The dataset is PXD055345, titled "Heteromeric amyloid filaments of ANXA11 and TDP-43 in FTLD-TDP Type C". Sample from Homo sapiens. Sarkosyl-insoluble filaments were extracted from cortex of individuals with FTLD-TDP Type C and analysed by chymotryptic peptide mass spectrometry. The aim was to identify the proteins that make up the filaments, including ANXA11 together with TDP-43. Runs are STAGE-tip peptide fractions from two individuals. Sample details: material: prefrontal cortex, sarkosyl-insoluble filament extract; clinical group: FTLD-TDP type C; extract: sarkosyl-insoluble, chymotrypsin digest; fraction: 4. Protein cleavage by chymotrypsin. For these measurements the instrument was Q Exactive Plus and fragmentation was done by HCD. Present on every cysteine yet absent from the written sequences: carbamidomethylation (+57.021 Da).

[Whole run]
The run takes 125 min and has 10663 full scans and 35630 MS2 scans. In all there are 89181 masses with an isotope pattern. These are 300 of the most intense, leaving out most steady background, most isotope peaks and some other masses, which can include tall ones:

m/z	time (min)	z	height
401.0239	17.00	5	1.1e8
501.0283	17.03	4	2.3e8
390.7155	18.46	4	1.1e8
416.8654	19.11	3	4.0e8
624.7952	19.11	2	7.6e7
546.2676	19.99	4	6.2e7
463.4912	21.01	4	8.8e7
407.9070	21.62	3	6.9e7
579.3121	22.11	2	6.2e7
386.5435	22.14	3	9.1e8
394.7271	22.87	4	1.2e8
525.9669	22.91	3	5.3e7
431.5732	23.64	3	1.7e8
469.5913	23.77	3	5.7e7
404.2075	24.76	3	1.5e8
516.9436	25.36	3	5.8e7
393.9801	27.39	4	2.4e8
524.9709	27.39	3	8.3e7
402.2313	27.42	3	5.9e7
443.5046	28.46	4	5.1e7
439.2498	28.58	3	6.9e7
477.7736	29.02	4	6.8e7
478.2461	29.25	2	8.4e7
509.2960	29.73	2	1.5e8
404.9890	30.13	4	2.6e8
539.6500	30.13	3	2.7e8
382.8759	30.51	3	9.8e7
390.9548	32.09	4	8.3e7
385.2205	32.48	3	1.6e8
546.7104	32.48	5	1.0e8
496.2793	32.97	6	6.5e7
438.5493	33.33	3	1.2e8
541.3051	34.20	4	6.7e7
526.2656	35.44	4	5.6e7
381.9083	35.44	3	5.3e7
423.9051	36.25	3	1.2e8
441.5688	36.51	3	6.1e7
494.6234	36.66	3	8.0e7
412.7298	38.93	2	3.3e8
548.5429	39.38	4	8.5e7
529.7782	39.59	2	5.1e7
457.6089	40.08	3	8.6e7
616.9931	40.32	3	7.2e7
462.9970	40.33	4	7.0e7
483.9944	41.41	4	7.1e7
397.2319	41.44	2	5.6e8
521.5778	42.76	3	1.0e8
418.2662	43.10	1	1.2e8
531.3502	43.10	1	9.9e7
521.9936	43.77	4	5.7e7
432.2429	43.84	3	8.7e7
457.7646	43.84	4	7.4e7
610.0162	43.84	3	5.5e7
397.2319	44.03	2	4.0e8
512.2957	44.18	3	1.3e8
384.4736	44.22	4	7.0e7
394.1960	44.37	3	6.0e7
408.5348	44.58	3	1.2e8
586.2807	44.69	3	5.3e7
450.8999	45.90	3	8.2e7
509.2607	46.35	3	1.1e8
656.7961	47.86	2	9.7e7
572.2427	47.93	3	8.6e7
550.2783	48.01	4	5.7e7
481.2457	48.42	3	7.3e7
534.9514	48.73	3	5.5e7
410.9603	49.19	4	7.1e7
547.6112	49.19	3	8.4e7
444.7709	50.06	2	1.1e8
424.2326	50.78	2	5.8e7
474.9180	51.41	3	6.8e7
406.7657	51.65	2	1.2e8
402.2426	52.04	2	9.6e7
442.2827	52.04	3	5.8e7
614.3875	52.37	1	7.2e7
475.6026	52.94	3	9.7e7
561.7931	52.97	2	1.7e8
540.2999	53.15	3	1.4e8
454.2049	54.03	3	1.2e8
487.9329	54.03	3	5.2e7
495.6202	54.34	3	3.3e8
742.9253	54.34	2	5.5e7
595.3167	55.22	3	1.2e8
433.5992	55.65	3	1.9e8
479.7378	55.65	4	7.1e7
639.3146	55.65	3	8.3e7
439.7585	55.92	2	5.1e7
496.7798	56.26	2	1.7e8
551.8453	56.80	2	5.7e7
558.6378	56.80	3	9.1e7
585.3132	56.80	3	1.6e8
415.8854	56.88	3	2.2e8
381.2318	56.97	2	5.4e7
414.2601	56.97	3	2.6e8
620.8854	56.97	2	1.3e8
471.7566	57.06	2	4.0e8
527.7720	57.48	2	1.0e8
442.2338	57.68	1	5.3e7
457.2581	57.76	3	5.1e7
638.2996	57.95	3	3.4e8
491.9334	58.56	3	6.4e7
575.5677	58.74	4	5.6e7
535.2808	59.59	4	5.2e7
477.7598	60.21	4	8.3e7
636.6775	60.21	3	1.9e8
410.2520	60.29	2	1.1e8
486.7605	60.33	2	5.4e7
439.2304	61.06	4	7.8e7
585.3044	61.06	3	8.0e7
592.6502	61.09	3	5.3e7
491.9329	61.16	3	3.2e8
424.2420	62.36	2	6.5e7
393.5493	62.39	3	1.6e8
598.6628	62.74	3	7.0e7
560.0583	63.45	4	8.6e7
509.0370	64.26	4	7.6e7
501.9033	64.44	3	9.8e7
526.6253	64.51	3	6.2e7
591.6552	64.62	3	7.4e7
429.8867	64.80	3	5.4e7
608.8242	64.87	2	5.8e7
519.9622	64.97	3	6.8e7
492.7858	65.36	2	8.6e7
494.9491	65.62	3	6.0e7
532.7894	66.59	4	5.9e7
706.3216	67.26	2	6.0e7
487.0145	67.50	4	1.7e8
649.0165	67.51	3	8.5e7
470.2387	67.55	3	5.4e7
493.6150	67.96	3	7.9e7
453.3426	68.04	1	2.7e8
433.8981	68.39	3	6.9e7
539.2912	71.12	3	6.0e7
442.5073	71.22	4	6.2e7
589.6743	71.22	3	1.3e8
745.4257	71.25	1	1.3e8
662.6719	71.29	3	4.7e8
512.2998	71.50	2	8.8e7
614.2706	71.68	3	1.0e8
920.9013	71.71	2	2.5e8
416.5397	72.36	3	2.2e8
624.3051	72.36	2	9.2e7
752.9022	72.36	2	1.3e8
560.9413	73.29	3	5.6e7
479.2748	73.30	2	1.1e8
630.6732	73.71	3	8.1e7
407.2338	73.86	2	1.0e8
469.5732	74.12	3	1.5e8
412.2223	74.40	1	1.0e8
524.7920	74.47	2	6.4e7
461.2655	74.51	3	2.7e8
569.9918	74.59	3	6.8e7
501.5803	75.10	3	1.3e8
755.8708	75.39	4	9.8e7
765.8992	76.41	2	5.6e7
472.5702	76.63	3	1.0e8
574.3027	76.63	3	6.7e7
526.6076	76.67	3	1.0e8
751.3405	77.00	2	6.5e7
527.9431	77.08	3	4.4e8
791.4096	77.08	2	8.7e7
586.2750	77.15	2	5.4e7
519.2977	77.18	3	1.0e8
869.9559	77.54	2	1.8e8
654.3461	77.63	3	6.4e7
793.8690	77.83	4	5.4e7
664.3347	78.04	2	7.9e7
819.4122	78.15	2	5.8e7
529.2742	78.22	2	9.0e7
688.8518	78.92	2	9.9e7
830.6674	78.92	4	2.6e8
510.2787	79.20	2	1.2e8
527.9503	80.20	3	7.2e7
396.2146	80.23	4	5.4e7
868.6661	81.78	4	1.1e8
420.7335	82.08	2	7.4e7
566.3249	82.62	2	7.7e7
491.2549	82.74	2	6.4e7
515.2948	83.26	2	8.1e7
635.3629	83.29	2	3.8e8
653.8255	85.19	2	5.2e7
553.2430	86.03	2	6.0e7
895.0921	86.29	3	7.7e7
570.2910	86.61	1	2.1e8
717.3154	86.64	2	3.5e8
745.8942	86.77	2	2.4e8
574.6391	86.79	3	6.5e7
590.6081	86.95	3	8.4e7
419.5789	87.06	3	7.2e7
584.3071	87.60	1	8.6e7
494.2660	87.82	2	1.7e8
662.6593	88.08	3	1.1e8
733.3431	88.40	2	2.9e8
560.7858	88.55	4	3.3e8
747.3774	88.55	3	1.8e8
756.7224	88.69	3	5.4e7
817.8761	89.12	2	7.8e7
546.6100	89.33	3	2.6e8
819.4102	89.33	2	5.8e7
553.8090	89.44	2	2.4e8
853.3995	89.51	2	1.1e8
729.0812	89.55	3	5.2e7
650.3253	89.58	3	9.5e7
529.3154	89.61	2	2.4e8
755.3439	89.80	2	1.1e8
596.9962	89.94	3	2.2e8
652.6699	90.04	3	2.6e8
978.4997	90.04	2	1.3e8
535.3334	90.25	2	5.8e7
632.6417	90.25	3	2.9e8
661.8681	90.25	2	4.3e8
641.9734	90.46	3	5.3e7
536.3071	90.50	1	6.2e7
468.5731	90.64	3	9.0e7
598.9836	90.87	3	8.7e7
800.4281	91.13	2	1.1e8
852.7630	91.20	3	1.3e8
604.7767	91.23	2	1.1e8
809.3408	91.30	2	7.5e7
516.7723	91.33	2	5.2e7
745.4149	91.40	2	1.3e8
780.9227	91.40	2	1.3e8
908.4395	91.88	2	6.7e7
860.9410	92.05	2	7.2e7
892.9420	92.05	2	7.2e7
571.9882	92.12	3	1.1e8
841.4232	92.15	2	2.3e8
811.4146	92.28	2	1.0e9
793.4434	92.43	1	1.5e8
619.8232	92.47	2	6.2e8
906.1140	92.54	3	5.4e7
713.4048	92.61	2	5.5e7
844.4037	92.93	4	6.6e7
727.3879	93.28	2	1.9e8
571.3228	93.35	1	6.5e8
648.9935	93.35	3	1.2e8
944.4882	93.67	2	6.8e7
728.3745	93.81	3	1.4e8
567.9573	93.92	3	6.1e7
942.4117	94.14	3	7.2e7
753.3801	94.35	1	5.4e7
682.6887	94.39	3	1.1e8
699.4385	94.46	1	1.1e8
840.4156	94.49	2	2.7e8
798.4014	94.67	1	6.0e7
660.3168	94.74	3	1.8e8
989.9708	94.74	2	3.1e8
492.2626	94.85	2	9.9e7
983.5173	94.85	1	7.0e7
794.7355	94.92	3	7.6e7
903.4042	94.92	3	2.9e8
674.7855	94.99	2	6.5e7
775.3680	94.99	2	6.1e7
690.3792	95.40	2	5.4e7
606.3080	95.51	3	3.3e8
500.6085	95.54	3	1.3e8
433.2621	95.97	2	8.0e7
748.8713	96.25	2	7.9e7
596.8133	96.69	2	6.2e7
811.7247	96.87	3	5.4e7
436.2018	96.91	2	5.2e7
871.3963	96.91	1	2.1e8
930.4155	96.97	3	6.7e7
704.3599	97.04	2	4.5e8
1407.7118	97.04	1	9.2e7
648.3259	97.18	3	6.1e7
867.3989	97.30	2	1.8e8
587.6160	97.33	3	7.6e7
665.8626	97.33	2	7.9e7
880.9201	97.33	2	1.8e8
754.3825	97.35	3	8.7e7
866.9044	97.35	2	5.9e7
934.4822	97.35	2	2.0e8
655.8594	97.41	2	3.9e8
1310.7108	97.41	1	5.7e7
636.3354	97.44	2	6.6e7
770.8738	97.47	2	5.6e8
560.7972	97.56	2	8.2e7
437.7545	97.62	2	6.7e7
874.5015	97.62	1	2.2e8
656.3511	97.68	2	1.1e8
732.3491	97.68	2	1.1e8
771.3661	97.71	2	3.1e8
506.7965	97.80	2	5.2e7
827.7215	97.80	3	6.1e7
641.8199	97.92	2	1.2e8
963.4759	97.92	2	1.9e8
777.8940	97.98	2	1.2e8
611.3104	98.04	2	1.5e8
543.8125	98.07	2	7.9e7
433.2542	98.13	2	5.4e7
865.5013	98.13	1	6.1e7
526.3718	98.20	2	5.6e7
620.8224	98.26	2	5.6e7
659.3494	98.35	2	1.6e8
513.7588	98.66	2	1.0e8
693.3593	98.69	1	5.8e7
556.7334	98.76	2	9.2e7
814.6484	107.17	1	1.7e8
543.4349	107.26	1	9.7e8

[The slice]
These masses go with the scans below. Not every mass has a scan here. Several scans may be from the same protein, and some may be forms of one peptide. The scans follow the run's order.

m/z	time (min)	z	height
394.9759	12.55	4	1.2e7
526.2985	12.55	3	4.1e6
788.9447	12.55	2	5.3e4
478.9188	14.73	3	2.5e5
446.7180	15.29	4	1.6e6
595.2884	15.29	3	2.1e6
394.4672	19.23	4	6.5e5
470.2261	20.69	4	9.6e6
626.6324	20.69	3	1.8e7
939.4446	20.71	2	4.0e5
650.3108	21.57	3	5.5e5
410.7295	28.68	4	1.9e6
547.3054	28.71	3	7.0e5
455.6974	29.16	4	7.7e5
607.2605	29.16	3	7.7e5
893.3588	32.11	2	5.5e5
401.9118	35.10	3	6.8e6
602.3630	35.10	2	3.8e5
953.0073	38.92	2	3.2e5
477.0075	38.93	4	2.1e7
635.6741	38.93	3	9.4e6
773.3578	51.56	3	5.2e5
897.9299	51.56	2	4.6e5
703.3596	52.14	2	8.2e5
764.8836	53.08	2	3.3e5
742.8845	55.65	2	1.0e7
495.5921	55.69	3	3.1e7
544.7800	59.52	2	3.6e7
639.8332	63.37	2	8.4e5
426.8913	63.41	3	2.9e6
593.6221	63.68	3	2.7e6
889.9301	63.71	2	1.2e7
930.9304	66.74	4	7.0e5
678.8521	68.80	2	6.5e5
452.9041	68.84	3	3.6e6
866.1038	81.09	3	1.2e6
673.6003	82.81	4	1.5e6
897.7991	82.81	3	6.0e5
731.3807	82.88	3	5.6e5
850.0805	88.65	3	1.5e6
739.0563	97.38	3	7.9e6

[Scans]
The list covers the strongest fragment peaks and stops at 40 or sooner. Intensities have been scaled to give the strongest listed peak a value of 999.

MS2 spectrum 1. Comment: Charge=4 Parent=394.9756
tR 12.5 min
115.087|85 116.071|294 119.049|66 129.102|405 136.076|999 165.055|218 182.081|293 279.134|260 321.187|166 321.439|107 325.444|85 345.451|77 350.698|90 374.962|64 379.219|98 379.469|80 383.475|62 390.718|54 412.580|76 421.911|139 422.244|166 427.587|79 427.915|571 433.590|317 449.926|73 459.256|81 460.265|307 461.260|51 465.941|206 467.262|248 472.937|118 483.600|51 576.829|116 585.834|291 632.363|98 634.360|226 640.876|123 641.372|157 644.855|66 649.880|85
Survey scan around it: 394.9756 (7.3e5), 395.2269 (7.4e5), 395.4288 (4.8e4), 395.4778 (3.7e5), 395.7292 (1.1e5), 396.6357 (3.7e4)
Interpretation: KGVKDRVKGKSDPY
Confidence: possible, 60%
From: Gap junction alpha-1 protein (GJA1, P17302), if the peptide is right
Peak annotations:
immonium Y	136.08
b12+++	433.59
y1+	182.08
y2+	279.13
b13+++	465.94
b12-NH3++	641.37
b12-H2O++	640.88
b12++	649.88
precursor-NH3++++	390.72
y13+++	483.60

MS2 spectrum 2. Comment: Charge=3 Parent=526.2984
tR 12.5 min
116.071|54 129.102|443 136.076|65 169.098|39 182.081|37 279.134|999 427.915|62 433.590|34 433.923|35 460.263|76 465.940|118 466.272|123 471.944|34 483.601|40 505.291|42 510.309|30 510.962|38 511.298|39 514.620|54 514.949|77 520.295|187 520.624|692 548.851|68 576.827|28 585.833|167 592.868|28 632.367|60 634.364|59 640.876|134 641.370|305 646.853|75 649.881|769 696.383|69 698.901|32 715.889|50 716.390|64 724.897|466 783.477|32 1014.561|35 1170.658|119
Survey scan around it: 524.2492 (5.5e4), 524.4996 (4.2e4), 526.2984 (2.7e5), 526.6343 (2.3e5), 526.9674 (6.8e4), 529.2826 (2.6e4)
Interpretation: KGVKDRVKGKSDPY
Confidence: confident, 99%
From: Gap junction alpha-1 protein (GJA1, P17302)
Peak annotations:
y2+	279.13
b12++	649.88
precursor-NH3+++	520.62
y13++	724.90
b12-NH3++	641.37
precursor-H2O+++	520.30
b12-H2O++	640.88
y11++	646.85
y12++	696.38
b10++	548.85
immonium Y	136.08
y13-NH3++	716.39
y13-H2O++	715.89
y13+++	483.60
b2-NH3+	169.10
y1+	182.08
b7+	783.48
b5-H2O+	510.31

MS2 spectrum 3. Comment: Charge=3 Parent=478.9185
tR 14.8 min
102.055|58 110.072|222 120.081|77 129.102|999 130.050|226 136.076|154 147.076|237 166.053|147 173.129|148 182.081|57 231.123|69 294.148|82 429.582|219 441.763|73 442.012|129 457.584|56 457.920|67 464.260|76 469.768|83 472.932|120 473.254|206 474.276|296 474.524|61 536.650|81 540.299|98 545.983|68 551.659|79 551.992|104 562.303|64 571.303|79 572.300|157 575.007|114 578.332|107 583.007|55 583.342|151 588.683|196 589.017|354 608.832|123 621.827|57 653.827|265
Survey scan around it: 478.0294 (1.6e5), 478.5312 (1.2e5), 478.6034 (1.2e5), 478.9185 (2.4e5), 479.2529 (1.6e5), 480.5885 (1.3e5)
Interpretation: KYGIEEHGKVKM(ox)
Confidence: probable, 90%
From: Gap junction alpha-1 protein (GJA1, P17302)
Peak annotations:
y11++	653.83
immonium H	110.07
y10++	572.30
immonium Y	136.08
y1+	166.05
y5+	578.33
y10-CH4SO++	540.30
y2+	294.15
b10++	571.30
precursor-CH4SO+++ iso1	457.92
b10-H2O++	562.30
immonium E	102.06
y11-CH4SO++	621.83
precursor-CH4SO+++	457.58

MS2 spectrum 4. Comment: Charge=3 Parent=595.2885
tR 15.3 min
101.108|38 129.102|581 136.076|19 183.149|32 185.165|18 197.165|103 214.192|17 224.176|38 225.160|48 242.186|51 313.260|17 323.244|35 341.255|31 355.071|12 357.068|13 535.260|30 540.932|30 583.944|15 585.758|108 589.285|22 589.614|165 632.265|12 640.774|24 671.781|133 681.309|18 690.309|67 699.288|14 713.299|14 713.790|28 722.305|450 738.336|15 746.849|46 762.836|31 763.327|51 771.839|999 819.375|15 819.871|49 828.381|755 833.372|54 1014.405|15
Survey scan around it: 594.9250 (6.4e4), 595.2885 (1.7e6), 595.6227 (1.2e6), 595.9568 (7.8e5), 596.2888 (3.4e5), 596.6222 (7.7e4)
Interpretation: KLVTGDRNNSSCRNY
Confidence: confident, 99%
From: Gap junction alpha-1 protein (GJA1, P17302)
Peak annotations:
y13++	771.84
y14++	828.38
y12++	722.31
precursor-NH3+++	589.61
y11++	671.78
y9++	585.76
y13-NH3++	763.33
b2+	242.19
y14-NH3++	819.87
b2-NH3+	225.16
b2-H2O+	224.18
a1+	101.11
b3-H2O+	323.24
y13-H2O++	762.84
b3+	341.26
y12-NH3++	713.79
precursor-H2O+++	589.29
immonium Y	136.08
a3+	313.26
a2+	214.19
y8+	1014.41
y14-H2O++	819.38
y5+	699.29
y12-H2O++	713.30

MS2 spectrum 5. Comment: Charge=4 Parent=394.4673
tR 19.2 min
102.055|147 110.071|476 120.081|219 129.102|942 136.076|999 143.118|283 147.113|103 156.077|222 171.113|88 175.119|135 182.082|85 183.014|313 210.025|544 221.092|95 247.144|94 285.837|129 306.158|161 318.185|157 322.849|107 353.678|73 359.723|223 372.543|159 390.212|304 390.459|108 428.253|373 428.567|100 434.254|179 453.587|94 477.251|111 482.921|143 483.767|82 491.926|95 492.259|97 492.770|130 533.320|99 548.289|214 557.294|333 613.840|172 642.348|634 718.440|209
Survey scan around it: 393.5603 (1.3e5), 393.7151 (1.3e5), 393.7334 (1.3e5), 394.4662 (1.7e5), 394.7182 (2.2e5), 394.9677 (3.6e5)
Against scan 3, the neutral mass is about 140.11 Da heavier. Moved by the same mass, divided by the ion's charge: that scan's y1+ to 306.16 (y2+ here), y2+ to 434.25 (y3+ here), y5+ to 718.44 (y6+ here), y10++ to 642.35 (y11++ here).
Interpretation: KYGIEEHGKVKMR
Confidence: confident, 99%
From: Gap junction alpha-1 protein (GJA1, P17302)
Peak annotations:
immonium Y	136.08
y11++	642.35
immonium H	110.07
y7++	428.25
y9++	557.29
precursor-NH3++++	390.21
int. GI-CO	143.12
y6++	359.72
y9-H2O++	548.29
y6+	718.44
y3+	434.25
y10++	613.84
y2+	306.16
immonium E	102.06
y12+++	482.92
y1+	175.12
y8++	492.77
y7+++	285.84
precursor-NH3++++ iso1	390.46
y11+++	428.57
y4+	533.32
int. YG	221.09
int. GI	171.11
y8-H2O++	483.77

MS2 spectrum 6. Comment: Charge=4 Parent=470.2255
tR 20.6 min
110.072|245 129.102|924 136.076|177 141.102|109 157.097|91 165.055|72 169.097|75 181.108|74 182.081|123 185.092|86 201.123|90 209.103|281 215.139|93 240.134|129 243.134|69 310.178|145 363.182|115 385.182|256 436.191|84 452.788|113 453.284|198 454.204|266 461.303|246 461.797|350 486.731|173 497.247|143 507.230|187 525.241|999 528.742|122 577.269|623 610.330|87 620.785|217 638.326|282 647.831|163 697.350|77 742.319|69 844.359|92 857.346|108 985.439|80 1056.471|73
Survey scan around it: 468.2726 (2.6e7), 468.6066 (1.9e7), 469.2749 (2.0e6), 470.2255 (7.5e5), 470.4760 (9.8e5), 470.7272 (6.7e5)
Interpretation: HATSGALSPAKDCGSQKY
Confidence: confident, 99%
From: Gap junction alpha-1 protein (GJA1, P17302)
Peak annotations:
b6+	525.24
y10++	577.27
b7+	638.33
b2+	209.10
b5+	454.20
y10+++	385.18
immonium H	110.07
y11++	620.79
b6-H2O+	507.23
immonium Y	136.08
y2+	310.18
a6+	497.25
y1+	182.08
y9++	528.74
b8++	363.18
int. PA-CO	141.10
y7+	857.35
int. SP-CO	157.10
int. LS	201.12
a7+	610.33
int. SP	185.09
b5-H2O+	436.19
y8+	985.44
int. PA	169.10
a2+	181.11
y9+	1056.47
y6+	742.32

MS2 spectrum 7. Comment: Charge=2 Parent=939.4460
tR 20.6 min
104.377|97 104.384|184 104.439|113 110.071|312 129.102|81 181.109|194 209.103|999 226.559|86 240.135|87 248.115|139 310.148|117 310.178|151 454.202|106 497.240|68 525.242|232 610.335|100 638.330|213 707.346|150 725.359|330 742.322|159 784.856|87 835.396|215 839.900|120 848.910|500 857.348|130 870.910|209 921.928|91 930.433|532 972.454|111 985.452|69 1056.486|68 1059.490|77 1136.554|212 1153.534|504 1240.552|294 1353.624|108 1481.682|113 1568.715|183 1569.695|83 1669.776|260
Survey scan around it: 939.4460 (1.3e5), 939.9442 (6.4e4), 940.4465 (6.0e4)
The same neutral mass as scan 6, in a different charge state and at about the same time. Recurring here: scan 6's b5+, b6+, b7+, y2+, y6+, y7+, y8+ and y9+.
Interpretation: HATSGALSPAKDCGSQKY
Confidence: confident, 99%
From: Gap junction alpha-1 protein (GJA1, P17302)
Peak annotations:
b2+	209.10
precursor-H2O++	930.43
y10+	1153.53
b17++	848.91
b8+	725.36
immonium H	110.07
y11+	1240.55
y16+	1669.78
b6+	525.24
y16++	835.40
b7+	638.33
b12+	1136.55
y17++	870.91
a2+	181.11
b16+	1568.72
y6+	742.32
y2+	310.18
b8-H2O+	707.35
y7+	857.35
b17-H2O++	839.90
b3+	310.15
y14+	1481.68
b14+	1353.62
b5+	454.20
a7+	610.34
b16++	784.86
y8+	985.45
y9+	1056.49

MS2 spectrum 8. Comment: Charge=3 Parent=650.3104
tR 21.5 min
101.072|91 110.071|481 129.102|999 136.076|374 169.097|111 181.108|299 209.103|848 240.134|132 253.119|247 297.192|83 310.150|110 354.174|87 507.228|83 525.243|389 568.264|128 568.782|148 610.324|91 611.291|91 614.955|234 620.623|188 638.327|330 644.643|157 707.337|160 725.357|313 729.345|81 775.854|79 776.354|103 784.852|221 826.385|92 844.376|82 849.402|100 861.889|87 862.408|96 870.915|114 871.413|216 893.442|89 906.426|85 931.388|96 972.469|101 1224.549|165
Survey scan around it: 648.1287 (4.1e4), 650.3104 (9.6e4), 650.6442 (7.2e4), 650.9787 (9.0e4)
Compared with scan 7, this peptide measures about 71.03 Da heavier. Recurring here: scan 7's b2+, b3+, b6+, b7+, b8+ and b16++. Shifted by that mass, divided by the ion's charge: that scan's y10+ to 1224.55 (y11+ here), y16++ to 870.92 (y17++ here), y17++ to 906.43 (y18++ here).
Interpretation: HATSGALSPAKDCGSQKYA
Confidence: confident, 99%
From: Gap junction alpha-1 protein (GJA1, P17302)
Peak annotations:
b2+	209.10
immonium H	110.07
b6+	525.24
immonium Y	136.08
b7+	638.33
b8+	725.36
a2+	181.11
y2+	253.12
b16++	784.85
y17++ iso1	871.41
y11+	1224.55
b8-H2O+	707.34
precursor-NH3+++	644.64
b12++	568.78
y17++	870.92
int. PA	169.10
b3+	310.15
b16-NH3++	776.35
y17-NH3++	862.41
immonium Q	101.07
b10+	893.44
b8-H2O++	354.17
y18++	906.43
b6-H2O+	507.23
int. PAK	297.19
b16-H2O++	775.85

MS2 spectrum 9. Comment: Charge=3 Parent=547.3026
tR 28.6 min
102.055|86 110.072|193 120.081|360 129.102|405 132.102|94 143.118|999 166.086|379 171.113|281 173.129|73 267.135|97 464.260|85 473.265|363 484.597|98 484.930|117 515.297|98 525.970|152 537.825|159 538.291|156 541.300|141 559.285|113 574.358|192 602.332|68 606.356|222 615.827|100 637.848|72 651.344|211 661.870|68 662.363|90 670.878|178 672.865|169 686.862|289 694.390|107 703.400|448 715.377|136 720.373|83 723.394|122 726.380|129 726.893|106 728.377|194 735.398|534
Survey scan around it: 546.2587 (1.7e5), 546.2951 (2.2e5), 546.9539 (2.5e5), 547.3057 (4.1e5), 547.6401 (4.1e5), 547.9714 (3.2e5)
Interpretation: GIEEHGKVKM(ox)RGGLL
Confidence: probable, 90%
From: Gap junction alpha-1 protein (GJA1, P17302)
Peak annotations:
a2+	143.12
y13++	735.40
y13-CH4SO++	703.40
b2+	171.11
y11++	606.36
immonium H	110.07
y11-CH4SO++	574.36
y12++	670.88
y10++	537.83
precursor-CH4SO+++	525.97
precursor-H2O+++	541.30
y1+	132.10
y6+	662.36
immonium E	102.06
y12-H2O++	661.87

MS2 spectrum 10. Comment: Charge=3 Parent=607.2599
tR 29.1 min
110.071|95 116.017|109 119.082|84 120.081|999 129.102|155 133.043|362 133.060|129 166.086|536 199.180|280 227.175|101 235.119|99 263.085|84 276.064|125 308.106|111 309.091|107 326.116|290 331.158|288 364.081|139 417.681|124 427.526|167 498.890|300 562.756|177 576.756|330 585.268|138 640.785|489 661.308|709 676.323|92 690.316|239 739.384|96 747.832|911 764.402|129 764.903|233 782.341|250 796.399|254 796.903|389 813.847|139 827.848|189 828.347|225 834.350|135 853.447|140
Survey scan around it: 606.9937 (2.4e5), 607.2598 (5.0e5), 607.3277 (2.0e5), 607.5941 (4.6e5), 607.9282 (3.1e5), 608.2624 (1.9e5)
Interpretation: TCKRDPCPHQVDCF
Confidence: probable, 90%
From: Gap junction alpha-1 protein (GJA1, P17302)
Peak annotations:
immonium F	120.08
b12++	747.83
b5+	661.31
y1+	166.09
b10++	640.79
immonium C(cam)	133.04
b9++	576.76
y2+	326.12
b5++	331.16
b11++	690.32
b13++ iso1	828.35
b13++	827.85
int. DC	276.06
y2-H2O+	308.11
int. PH	235.12
immonium H	110.07

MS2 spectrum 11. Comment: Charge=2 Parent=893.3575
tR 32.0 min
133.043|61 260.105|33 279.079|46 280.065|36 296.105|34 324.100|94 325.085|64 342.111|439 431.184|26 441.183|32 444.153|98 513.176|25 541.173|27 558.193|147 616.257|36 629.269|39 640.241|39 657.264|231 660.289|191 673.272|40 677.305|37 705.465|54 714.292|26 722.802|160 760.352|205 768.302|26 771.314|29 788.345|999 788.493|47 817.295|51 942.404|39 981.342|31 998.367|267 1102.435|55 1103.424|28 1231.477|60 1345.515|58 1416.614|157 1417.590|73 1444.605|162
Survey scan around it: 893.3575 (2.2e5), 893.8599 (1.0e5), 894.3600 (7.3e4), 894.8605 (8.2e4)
Interpretation: RCNTQQPGCENVCY
Confidence: confident, 99%
From: Gap junction alpha-1 protein (GJA1, P17302)
Peak annotations:
b6+	788.35
y2+	342.11
y8+	998.37
int. PGCENV	657.26
a6+	760.35
b5+	660.29
b12+	1444.61
b12++	722.80
a12+	1416.61
int. PGCEN	558.19
int. PGCE	444.15
y2-H2O+	324.10
immonium C(cam)	133.04
b10+	1231.48
b11+	1345.52
b9+	1102.44
b11++	673.27
b8+	942.40
b10++	616.26
int. VC	260.11
y3+	441.18
y8-NH3+	981.34
b6-NH3+	771.31
b12-NH3++	714.29
b3+	431.18

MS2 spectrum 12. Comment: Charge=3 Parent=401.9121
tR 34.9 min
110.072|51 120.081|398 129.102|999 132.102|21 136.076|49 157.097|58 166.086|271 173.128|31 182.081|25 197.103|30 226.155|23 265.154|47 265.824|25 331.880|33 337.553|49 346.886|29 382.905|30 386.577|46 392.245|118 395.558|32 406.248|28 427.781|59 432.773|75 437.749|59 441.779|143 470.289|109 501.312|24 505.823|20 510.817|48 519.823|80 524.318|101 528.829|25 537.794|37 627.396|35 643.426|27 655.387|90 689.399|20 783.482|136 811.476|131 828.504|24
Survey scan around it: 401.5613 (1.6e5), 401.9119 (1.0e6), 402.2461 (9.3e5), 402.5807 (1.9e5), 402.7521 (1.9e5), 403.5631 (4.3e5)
Interpretation: GVKRPSSVKVF
Confidence: probable, 90%
From: Heterogeneous nuclear ribonucleoprotein L (HNRNPL, P14866)
Peak annotations:
a2+	129.10
immonium F	120.08
y1+	166.09
a8+	783.48
b8+	811.48
b9++	470.29
y9++	524.32
b10++	519.82
b2+	157.10
b10-H2O++	510.82
y2+	265.15
y10+++	382.91

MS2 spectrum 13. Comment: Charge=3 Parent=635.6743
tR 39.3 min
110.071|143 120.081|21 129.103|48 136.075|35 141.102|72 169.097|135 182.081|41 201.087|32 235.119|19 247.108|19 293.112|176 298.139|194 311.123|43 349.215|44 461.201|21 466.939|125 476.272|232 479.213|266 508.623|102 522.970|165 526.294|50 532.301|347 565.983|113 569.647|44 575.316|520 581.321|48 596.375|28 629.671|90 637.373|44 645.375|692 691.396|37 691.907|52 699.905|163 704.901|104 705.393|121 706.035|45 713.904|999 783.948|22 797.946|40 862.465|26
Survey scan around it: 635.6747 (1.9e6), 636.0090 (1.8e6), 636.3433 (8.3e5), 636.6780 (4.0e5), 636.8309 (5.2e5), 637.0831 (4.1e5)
Interpretation: KRQRQPPLLGDHPAEY
Confidence: probable, 90%
From: Heterogeneous nuclear ribonucleoprotein L (HNRNPL, P14866)
Peak annotations:
b12++	713.90
b11++	645.38
y4+	479.21
int. PAE	298.14
y2-H2O+	293.11
immonium H	110.07
int. PA	169.10
b12-NH3++	705.39
b12-H2O++	704.90
precursor-H2O+++	629.67
int. PA-CO	141.10
b5++	349.22
y2+	311.12
y1+	182.08
b14++	797.95
immonium Y	136.08
int. AE	201.09
b15++	862.47
y4-H2O+	461.20
int. HP	235.12

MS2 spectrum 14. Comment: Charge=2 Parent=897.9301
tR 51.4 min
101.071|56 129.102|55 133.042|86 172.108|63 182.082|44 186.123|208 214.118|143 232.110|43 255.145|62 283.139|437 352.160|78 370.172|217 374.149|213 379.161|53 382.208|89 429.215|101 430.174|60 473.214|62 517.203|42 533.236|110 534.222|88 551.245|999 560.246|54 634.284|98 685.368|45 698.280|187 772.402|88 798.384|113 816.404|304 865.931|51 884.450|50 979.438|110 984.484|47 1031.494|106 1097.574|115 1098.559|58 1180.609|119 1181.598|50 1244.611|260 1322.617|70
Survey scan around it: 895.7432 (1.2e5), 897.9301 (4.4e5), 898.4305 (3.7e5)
Interpretation: NVCVSKQPAIM(ox)PGQSY
Confidence: confident, 99%
From: Heterogeneous nuclear ribonucleoprotein L (HNRNPL, P14866)
Peak annotations:
y5+	551.25
int. PGQ	283.14
b7+	816.40
b11+	1244.61
int. PGQS	370.17
b3+	374.15
a2+	186.12
y6+	698.28
b2+	214.12
b11-CH4SO+	1180.61
b10+	1097.57
b7-H2O+	798.38
y9+	979.44
y5-H2O+	533.24
int. PAIM(ox)	429.22
y6-CH4SO+	634.28
y5-NH3+	534.22
immonium C(cam)	133.04
y12+	1322.62
b4+	473.21
int. M(ox)PGQ	430.17
immonium Q	101.07
b5+	560.25
y3-H2O+	379.16
precursor-CH4SO++	865.93
b9+	984.48
y1+	182.08

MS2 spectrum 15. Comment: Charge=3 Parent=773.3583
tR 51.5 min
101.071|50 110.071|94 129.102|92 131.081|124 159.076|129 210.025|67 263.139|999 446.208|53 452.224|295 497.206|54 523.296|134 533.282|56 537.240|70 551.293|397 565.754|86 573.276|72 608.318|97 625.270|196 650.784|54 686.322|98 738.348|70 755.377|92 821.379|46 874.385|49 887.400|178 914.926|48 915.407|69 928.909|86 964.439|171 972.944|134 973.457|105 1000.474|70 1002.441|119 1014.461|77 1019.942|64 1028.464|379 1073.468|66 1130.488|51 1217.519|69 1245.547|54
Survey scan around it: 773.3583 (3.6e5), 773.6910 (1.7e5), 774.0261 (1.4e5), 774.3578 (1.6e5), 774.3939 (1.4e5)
Interpretation: SAEQNRMGQAGSTISNSHAQPF
Confidence: confident, 99%
From: Gap junction alpha-1 protein (GJA1, P17302)
Peak annotations:
y2+	263.14
b20++	1028.46
y8+	887.40
b19++	964.44
b2+	159.08
a2+	131.08
b9+	1002.44
b6+	686.32
immonium H	110.07
b18++	928.91
b11++	565.75
y9+	1000.47
b10++	537.24
b12+	1217.52
b10+	1073.47
b20-NH3++	1019.94
b13-H2O++	650.78
b11+	1130.49
immonium Q	101.07
b8+	874.39

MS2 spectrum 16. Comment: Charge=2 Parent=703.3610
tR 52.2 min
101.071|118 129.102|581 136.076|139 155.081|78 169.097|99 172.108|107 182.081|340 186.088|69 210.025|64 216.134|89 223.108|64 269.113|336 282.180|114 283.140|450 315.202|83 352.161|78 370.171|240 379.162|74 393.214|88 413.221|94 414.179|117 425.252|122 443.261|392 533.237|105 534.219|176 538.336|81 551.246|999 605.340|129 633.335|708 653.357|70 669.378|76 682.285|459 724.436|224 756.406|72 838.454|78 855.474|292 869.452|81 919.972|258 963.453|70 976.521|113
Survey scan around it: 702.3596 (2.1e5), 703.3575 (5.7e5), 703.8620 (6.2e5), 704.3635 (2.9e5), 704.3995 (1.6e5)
Relative to scan 14, this peptide measures about 389.14 Da lighter. The peaks in common include that scan's y1+ and y5+. Shifted by that mass: scan 14's b11+ to 855.47 (b8+ here).
Interpretation: VSKQPAIMPGQSY
Confidence: confident, 99%
From: Heterogeneous nuclear ribonucleoprotein L (HNRNPL, P14866)
Peak annotations:
y5+	551.25
y6+	682.29
int. PGQ	283.14
b4+	443.26
y1+	182.08
y2+	269.11
b8+	855.47
int. PGQS	370.17
b7+	724.44
y5-NH3+	534.22
immonium Y	136.08
b4-H2O+	425.25
immonium Q	101.07
int. MPGQ	414.18
int. PAI	282.18
y5-H2O+	533.24
b2-H2O+	169.10
int. PAIM	413.22
int. SK	216.13
b3+	315.20
int. PG	155.08
b8-NH3+	838.45
y3-H2O+	379.16
y9+	963.45
int. GQ	186.09

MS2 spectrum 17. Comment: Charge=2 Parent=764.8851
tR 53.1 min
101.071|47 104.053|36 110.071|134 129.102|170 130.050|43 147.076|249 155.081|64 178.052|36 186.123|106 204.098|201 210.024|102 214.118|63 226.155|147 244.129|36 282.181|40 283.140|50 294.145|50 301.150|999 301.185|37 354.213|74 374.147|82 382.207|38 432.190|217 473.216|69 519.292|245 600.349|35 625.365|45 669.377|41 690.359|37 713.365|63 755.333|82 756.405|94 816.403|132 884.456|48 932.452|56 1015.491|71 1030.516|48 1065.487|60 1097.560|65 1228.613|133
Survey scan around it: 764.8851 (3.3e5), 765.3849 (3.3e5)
Relative to scan 14, this peptide measures about 266.09 Da lighter. The peaks in common include scan 14's b2+, b3+, b4+ and b7+. Moved by the same mass: scan 14's y6+ to 432.19 (y4+ here), y9+ to 713.37 (y7+ here).
Interpretation: NVCVSKQPAIMPGQ
Confidence: confident, 99%
From: Heterogeneous nuclear ribonucleoprotein L (HNRNPL, P14866)
Peak annotations:
y3+	301.15
y1+	147.08
y4+	432.19
y2+	204.10
b11+	1228.61
b7+	816.40
a2+	186.12
b3+	374.15
int. KQP	354.21
b4+	473.22
int. PG	155.08
y7+	713.37
b2+	214.12
y3-H2O+	283.14
immonium Q	101.07
y1-NH3+	130.05
int. PAI	282.18
immonium M	104.05

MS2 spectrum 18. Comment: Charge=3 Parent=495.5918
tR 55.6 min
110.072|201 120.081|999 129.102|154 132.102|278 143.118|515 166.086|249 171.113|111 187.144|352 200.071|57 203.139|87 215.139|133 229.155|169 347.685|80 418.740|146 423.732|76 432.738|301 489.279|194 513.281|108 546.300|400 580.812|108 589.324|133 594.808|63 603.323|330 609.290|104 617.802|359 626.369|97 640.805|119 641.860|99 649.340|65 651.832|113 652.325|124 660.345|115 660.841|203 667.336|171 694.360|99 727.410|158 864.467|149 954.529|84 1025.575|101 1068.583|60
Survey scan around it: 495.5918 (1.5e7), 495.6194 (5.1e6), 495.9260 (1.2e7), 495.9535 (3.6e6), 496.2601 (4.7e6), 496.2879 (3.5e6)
Interpretation: AVDRAITHLNNNF
Confidence: confident, 99%
From: Heterogeneous nuclear ribonucleoprotein L (HNRNPL, P14866)
Peak annotations:
immonium F	120.08
a2+	143.12
b10++	546.30
int. IT-CO	187.14
b11++	603.32
b8++	432.74
y1+	166.09
immonium H	110.07
b9++	489.28
b7+	727.41
b8+	864.47
int. IT	215.14
b12++	660.35
b12-NH3++	651.83
b2+	171.11
b5+	513.28
b8-H2O++	423.73
b11-NH3++	594.81

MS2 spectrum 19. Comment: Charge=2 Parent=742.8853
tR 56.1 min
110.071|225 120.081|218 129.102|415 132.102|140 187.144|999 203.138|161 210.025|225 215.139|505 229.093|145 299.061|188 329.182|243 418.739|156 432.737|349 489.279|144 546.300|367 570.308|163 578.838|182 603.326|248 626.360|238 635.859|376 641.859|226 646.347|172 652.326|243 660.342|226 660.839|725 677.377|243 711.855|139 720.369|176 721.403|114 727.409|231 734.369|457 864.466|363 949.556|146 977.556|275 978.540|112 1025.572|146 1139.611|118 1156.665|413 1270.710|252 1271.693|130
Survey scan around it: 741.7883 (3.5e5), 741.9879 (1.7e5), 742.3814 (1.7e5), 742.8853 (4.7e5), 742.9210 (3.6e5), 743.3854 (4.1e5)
The same neutral mass as scan 18, at another charge. Shared peaks include that scan's b7+, b8+, b8++, b9++, b10++, b11++ and b12++.
Interpretation: AVDRAITHLNNNF
Confidence: confident, 99%
From: Heterogeneous nuclear ribonucleoprotein L (HNRNPL, P14866)
Peak annotations:
precursor-NH3++	734.37
b10++	546.30
b8+	864.47
b8++	432.74
b9+	977.56
b11++	603.33
b6+	626.36
b7+	727.41
b12++	660.34
immonium H	110.07
immonium F	120.08
a9+	949.56
b9++	489.28

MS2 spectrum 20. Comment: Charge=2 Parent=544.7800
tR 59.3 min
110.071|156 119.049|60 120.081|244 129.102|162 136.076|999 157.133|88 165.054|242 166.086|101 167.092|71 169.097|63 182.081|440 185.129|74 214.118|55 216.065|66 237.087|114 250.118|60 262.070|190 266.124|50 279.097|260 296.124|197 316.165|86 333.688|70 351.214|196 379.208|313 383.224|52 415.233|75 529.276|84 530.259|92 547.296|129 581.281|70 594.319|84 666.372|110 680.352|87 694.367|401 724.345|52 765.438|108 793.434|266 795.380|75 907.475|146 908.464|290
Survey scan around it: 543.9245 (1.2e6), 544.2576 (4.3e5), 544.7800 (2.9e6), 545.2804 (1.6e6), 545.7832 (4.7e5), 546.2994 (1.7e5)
Interpretation: IAGHPAFVNY
Confidence: confident, 99%
From: Heterogeneous nuclear ribonucleoprotein L (HNRNPL, P14866)
Peak annotations:
immonium Y	136.08
y1+	182.08
b7+	694.37
b4+	379.21
b8+	793.43
y2-NH3+	279.10
immonium F	120.08
y2+	296.12
a4+	351.21
immonium H	110.07
b9+	907.48
b6+	547.30
a7+	666.37
a8+	765.44
a2+	157.13
int. PAF	316.17
int. PAFVN	529.28
int. PAFV	415.23
b2+	185.13
int. PA	169.10
int. VN	214.12
int. AGH	266.12

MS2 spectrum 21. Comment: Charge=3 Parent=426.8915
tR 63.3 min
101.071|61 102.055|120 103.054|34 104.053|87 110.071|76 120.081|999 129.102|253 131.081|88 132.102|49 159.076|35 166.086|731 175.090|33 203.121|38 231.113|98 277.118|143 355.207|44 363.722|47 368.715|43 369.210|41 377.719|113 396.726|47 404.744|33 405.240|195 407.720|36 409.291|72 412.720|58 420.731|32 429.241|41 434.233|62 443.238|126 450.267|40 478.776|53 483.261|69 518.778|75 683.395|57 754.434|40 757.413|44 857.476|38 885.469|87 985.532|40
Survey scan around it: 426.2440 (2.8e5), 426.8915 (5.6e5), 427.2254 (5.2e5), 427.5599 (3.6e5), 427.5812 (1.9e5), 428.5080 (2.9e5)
Interpretation: RKNGVQAMVEF
Confidence: probable, 90%
From: Heterogeneous nuclear ribonucleoprotein L (HNRNPL, P14866)
Peak annotations:
immonium F	120.08
y1+	166.09
y2-H2O+	277.12
b8++	443.24
immonium E	102.06
b7++	377.72
b8+	885.47
immonium M	104.05
b8-H2O++	434.23
immonium Q	101.07
b6+	683.40
b7-H2O++	368.72
b7-NH3++	369.21
b7+	754.43
a8+	857.48

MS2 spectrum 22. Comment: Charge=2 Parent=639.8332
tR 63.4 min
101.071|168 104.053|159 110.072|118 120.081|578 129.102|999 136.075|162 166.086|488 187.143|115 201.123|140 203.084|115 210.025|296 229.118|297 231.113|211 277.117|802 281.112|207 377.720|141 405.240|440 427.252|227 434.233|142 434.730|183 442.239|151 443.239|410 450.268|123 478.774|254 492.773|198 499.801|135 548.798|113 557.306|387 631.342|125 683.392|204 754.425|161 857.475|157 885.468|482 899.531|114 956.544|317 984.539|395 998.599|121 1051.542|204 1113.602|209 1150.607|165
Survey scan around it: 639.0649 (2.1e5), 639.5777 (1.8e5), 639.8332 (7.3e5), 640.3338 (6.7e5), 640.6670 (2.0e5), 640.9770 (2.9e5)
The same neutral mass as scan 21, in a different charge state and at about the same time. The peaks in common include scan 21's b6+, b7+, b7++, b8+, b8++ and y1+.
Interpretation: RKNGVQAMVEF
Confidence: confident, 98%
From: Heterogeneous nuclear ribonucleoprotein L (HNRNPL, P14866)
Peak annotations:
y2-H2O+	277.12
immonium F	120.08
y1+	166.09
b8+	885.47
b8++	443.24
b9+	984.54
a9+	956.54
int. VE	229.12
b6+	683.39
b9++	492.77
b8-NH3++	434.73
immonium Q	101.07
b7+	754.43
immonium M	104.05
a8+	857.48
b8-H2O++	434.23
b7++	377.72
int. VE-CO	201.12
int. AM	203.08

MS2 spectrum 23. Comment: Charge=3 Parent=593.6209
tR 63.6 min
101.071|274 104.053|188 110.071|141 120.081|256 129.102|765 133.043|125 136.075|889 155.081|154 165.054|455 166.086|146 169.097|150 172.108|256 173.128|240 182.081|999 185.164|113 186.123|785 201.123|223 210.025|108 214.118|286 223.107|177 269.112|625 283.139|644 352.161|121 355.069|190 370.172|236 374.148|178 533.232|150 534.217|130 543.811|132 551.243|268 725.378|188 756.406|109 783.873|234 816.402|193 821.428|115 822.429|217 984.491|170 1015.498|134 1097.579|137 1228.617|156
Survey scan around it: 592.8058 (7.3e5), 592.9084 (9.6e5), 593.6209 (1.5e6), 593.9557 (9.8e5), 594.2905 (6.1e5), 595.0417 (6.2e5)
Against scan 14, the neutral mass is about 16.00 Da lighter. The peaks in common include that scan's b2+, b3+, b7+, b9+, b10+, y1+ and y5+. Shifted by that mass: scan 14's b11+ to 1228.62.
Interpretation: NVCVSKQPAIMPGQSY
Confidence: confident, 99%
From: Heterogeneous nuclear ribonucleoprotein L (HNRNPL, P14866)
Peak annotations:
y1+	182.08
immonium Y	136.08
a2+	186.12
int. PGQ	283.14
y2+	269.11
b2+	214.12
immonium Q	101.07
y5+	551.24
int. PGQS	370.17
b7+	816.40
immonium M	104.05
b3+	374.15
b9+	984.49
b11+	1228.62
int. PG	155.08
int. PA	169.10
y5-H2O+	533.23
b10+	1097.58
y5-NH3+	534.22
immonium C(cam)	133.04

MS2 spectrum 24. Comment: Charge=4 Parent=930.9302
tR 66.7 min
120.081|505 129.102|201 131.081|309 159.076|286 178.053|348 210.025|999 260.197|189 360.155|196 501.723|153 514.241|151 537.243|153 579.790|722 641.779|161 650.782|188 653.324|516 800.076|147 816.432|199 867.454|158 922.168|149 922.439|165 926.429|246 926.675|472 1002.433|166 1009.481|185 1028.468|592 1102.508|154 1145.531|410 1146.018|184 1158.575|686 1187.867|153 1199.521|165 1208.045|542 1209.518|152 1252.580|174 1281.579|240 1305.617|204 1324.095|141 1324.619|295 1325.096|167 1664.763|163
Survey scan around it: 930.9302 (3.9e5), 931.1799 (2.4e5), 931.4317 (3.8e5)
Interpretation: SAEQNRMGQAGSTISNSHAQPFDFPDDNQNSKKL via the M+1 peak
Confidence: possible, 60%
From: Gap junction alpha-1 protein (GJA1, P17302), if the peptide is right
Peak annotations:
y10++	579.79
y10+	1158.58
b20++	1028.47
b23++	1208.05
y11++	653.32
immonium F	120.08
precursor-NH3++++ iso1	926.68
a2+	131.08
b2+	159.08
precursor-NH3++++	926.43
b24++	1281.58
int. PFD	360.16
y2+	260.20
b13-H2O++	650.78
b9+	1002.43
b12-H2O+	1199.52
b10++	537.24
b9++	501.72

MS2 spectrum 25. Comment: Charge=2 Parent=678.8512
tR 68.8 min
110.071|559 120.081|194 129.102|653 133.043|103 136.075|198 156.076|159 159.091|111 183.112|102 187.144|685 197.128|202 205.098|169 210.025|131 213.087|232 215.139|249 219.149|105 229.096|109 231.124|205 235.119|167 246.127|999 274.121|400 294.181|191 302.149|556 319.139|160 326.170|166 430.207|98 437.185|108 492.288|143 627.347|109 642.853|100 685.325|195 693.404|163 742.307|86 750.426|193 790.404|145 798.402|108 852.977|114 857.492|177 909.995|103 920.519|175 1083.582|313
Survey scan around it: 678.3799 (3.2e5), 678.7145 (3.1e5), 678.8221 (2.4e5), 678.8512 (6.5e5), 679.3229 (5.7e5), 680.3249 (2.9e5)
Interpretation: CLYGNVEKVKF
Confidence: probable, 90%
From: Heterogeneous nuclear ribonucleoprotein L (HNRNPL, P14866)
Peak annotations:
a2+	246.13
b2+	274.12
y9+	1083.58
immonium Y	136.08
immonium F	120.08
y2+	294.18
y8+	920.52
b3+	437.19
a1+	133.04

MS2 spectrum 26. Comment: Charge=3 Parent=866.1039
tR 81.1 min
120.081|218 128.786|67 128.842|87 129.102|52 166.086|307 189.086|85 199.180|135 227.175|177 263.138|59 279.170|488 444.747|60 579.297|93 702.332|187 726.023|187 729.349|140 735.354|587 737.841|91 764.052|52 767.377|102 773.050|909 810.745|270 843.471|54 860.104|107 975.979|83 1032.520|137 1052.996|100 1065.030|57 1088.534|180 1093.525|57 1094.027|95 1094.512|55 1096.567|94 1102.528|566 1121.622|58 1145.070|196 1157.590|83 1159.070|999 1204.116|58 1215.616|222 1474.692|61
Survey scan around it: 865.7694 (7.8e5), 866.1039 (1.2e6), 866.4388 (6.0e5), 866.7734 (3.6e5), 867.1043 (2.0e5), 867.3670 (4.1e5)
Interpretation: STSQKISRPGDSDDSRSVNSVLLF via the M+1 peak
Confidence: probable, 90%
From: Heterogeneous nuclear ribonucleoprotein L (HNRNPL, P14866)
Peak annotations:
b22++	1159.07
b21++	1102.53
y2+	279.17
y1+	166.09
b23++	1215.62
immonium F	120.08
int. LL	227.18
y19++	1032.52
int. LL-CO	199.18
b20++	1053.00
b21-H2O++ iso1	1094.03
y20++	1096.57
b11++	579.30
b14++	737.84
b2+	189.09
b11+	1157.59
y18++	975.98
b8++	444.75
y10+	1121.62
y22++	1204.12
b21-H2O++	1093.53

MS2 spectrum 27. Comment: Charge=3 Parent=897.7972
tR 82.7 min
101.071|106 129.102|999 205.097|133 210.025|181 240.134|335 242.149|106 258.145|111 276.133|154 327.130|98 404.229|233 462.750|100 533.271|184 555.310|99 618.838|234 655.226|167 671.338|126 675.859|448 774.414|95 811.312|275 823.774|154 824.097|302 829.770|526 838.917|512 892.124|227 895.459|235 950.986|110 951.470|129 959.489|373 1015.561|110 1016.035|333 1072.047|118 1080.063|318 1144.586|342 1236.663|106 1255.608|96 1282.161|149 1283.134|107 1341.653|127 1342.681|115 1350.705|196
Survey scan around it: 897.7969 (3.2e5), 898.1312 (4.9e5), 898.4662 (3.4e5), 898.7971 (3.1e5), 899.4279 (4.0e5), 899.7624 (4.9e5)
Interpretation: KGAGPEIRDAIQNPNDIQLQEKAW
Confidence: confident, 99%
From: CYFIP-related Rac1 interactor A (CYRIA, Q9H0Q0)
Peak annotations:
b16++	838.92
b13++	675.86
b18++	959.49
b21++	1144.59
b3-NH3+	240.13
b19++	1016.04
b20++	1080.06
b17++	895.46
b12++	618.84
y3+	404.23
precursor-NH3+++	892.12
b13+	1350.71
y4+	533.27
y2+	276.13
y23++	1282.16
y1+	205.10
y11++	671.34
int. EK	258.15
b18-NH3++	950.99
y8+	1015.56
b12+	1236.66
immonium Q	101.07
int. IQ	242.15
b9++	462.75
int. PND	327.13
y6+	774.41

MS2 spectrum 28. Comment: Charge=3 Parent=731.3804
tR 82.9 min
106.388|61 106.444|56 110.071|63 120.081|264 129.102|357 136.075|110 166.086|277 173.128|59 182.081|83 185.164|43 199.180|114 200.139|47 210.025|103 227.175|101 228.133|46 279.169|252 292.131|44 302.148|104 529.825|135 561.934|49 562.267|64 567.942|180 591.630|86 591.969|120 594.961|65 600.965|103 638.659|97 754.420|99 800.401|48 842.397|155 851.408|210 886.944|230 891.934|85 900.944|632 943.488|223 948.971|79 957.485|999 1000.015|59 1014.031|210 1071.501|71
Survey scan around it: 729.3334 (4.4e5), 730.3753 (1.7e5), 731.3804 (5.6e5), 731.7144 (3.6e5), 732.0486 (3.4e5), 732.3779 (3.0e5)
Interpretation: KISRPGDSDDSRSVNSVLLF
Confidence: probable, 90%
From: Heterogeneous nuclear ribonucleoprotein L (HNRNPL, P14866)
Peak annotations:
b18++	957.49
b17++	900.94
y1+	166.09
immonium F	120.08
y2+	279.17
b19++	1014.03
b16++	851.41
b16-H2O++	842.40
int. LL-CO	199.18
int. LL	227.18
b7+	754.42
b17-H2O++	891.93
b18-NH3++	948.97
b10+	1071.50

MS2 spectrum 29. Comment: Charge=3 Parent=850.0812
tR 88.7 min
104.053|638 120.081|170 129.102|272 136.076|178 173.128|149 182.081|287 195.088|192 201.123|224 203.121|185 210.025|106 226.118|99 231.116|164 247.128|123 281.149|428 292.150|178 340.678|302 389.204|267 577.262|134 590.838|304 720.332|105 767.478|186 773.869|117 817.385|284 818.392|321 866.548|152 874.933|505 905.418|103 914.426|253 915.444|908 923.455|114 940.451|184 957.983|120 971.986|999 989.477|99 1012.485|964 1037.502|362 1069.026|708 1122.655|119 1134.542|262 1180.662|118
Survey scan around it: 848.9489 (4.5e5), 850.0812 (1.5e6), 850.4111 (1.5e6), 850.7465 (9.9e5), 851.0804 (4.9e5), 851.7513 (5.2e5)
Interpretation: GHPPPPPPPPEYGPHADSPVLMVY
Confidence: probable, 90%
From: Heterogeneous nuclear ribonucleoprotein L (HNRNPL, P14866)
Peak annotations:
b20++	1012.49
b21++	1069.03
immonium M	104.05
y2+	281.15
b7++	340.68
y1+	182.08
b8++	389.20
b22++	1134.54
b18++	914.43
b2+	195.09
int. MV-CO	203.12
immonium Y	136.08
b6++	292.15
int. MV	231.12
y8+	923.46
b18-H2O++	905.42

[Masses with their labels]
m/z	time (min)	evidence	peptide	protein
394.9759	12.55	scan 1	KGVKDRVKGKSDPY (uncertain)	GJA1, if the peptide is right
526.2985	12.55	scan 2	KGVKDRVKGKSDPY	GJA1
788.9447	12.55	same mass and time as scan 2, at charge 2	KGVKDRVKGKSDPY	GJA1
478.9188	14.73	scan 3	KYGIEEHGKVKM(ox)	GJA1
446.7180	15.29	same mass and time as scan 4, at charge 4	KLVTGDRNNSSCRNY	GJA1
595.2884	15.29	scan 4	KLVTGDRNNSSCRNY	GJA1
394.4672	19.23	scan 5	KYGIEEHGKVKMR	GJA1
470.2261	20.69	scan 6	HATSGALSPAKDCGSQKY	GJA1
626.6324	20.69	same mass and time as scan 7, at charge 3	HATSGALSPAKDCGSQKY	GJA1
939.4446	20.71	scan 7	HATSGALSPAKDCGSQKY	GJA1
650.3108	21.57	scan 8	HATSGALSPAKDCGSQKYA	GJA1
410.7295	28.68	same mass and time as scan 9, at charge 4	GIEEHGKVKM(ox)RGGLL	GJA1
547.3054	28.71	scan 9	GIEEHGKVKM(ox)RGGLL	GJA1
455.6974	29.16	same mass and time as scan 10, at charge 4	TCKRDPCPHQVDCF	GJA1
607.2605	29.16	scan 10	TCKRDPCPHQVDCF	GJA1
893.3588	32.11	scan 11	RCNTQQPGCENVCY	GJA1
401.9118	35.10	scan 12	GVKRPSSVKVF	HNRNPL
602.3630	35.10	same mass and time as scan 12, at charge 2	GVKRPSSVKVF	HNRNPL
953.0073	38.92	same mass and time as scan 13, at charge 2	KRQRQPPLLGDHPAEY	HNRNPL
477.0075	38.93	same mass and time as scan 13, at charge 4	KRQRQPPLLGDHPAEY	HNRNPL
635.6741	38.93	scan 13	KRQRQPPLLGDHPAEY	HNRNPL
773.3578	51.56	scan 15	SAEQNRMGQAGSTISNSHAQPF	GJA1
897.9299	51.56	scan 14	NVCVSKQPAIM(ox)PGQSY	HNRNPL
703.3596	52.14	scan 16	VSKQPAIMPGQSY	HNRNPL
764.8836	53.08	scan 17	NVCVSKQPAIMPGQ	HNRNPL
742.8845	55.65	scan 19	AVDRAITHLNNNF	HNRNPL
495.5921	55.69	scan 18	AVDRAITHLNNNF	HNRNPL
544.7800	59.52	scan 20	IAGHPAFVNY	HNRNPL
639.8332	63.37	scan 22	RKNGVQAMVEF	HNRNPL
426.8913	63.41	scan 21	RKNGVQAMVEF	HNRNPL
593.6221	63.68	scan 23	NVCVSKQPAIMPGQSY	HNRNPL
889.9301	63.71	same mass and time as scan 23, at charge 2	NVCVSKQPAIMPGQSY	HNRNPL
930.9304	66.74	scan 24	SAEQNRMGQAGSTISNSHAQPFDFPDDNQNSKKL via the M+1 peak (uncertain)	GJA1, if the peptide is right
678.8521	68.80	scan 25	CLYGNVEKVKF	HNRNPL
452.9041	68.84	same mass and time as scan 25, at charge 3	CLYGNVEKVKF	HNRNPL
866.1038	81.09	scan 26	STSQKISRPGDSDDSRSVNSVLLF via the M+1 peak	HNRNPL
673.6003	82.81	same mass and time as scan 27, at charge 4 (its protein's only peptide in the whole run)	KGAGPEIRDAIQNPNDIQLQEKAW	CYRIA (rests on one peptide)
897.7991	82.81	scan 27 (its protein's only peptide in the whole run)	KGAGPEIRDAIQNPNDIQLQEKAW	CYRIA (rests on one peptide)
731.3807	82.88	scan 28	KISRPGDSDDSRSVNSVLLF	HNRNPL
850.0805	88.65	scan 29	GHPPPPPPPPEYGPHADSPVLMVY	HNRNPL
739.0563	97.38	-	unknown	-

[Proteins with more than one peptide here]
- Scans 2, 3, 4, 5, 6, 7, 8, 9, 10, 11 and 15: 10 peptides of Gap junction alpha-1 protein (GJA1, P17302). These scans cover residues 53-66, 136-152, 186-199, 234-266, 287-301 and 314-335 of its 382 residues. Scans 1 and 24 may belong here too.
- Scans 12, 13, 14, 16, 17, 18, 19, 20, 21, 22, 23, 25, 26, 28 and 29: 12 peptides of Heterogeneous nuclear ribonucleoprotein L (HNRNPL, P14866). These scans cover residues 164-197, 228-238, 302-317, 364-387, 404-414, 431-443, 450-465 and 525-535 of its 589 residues.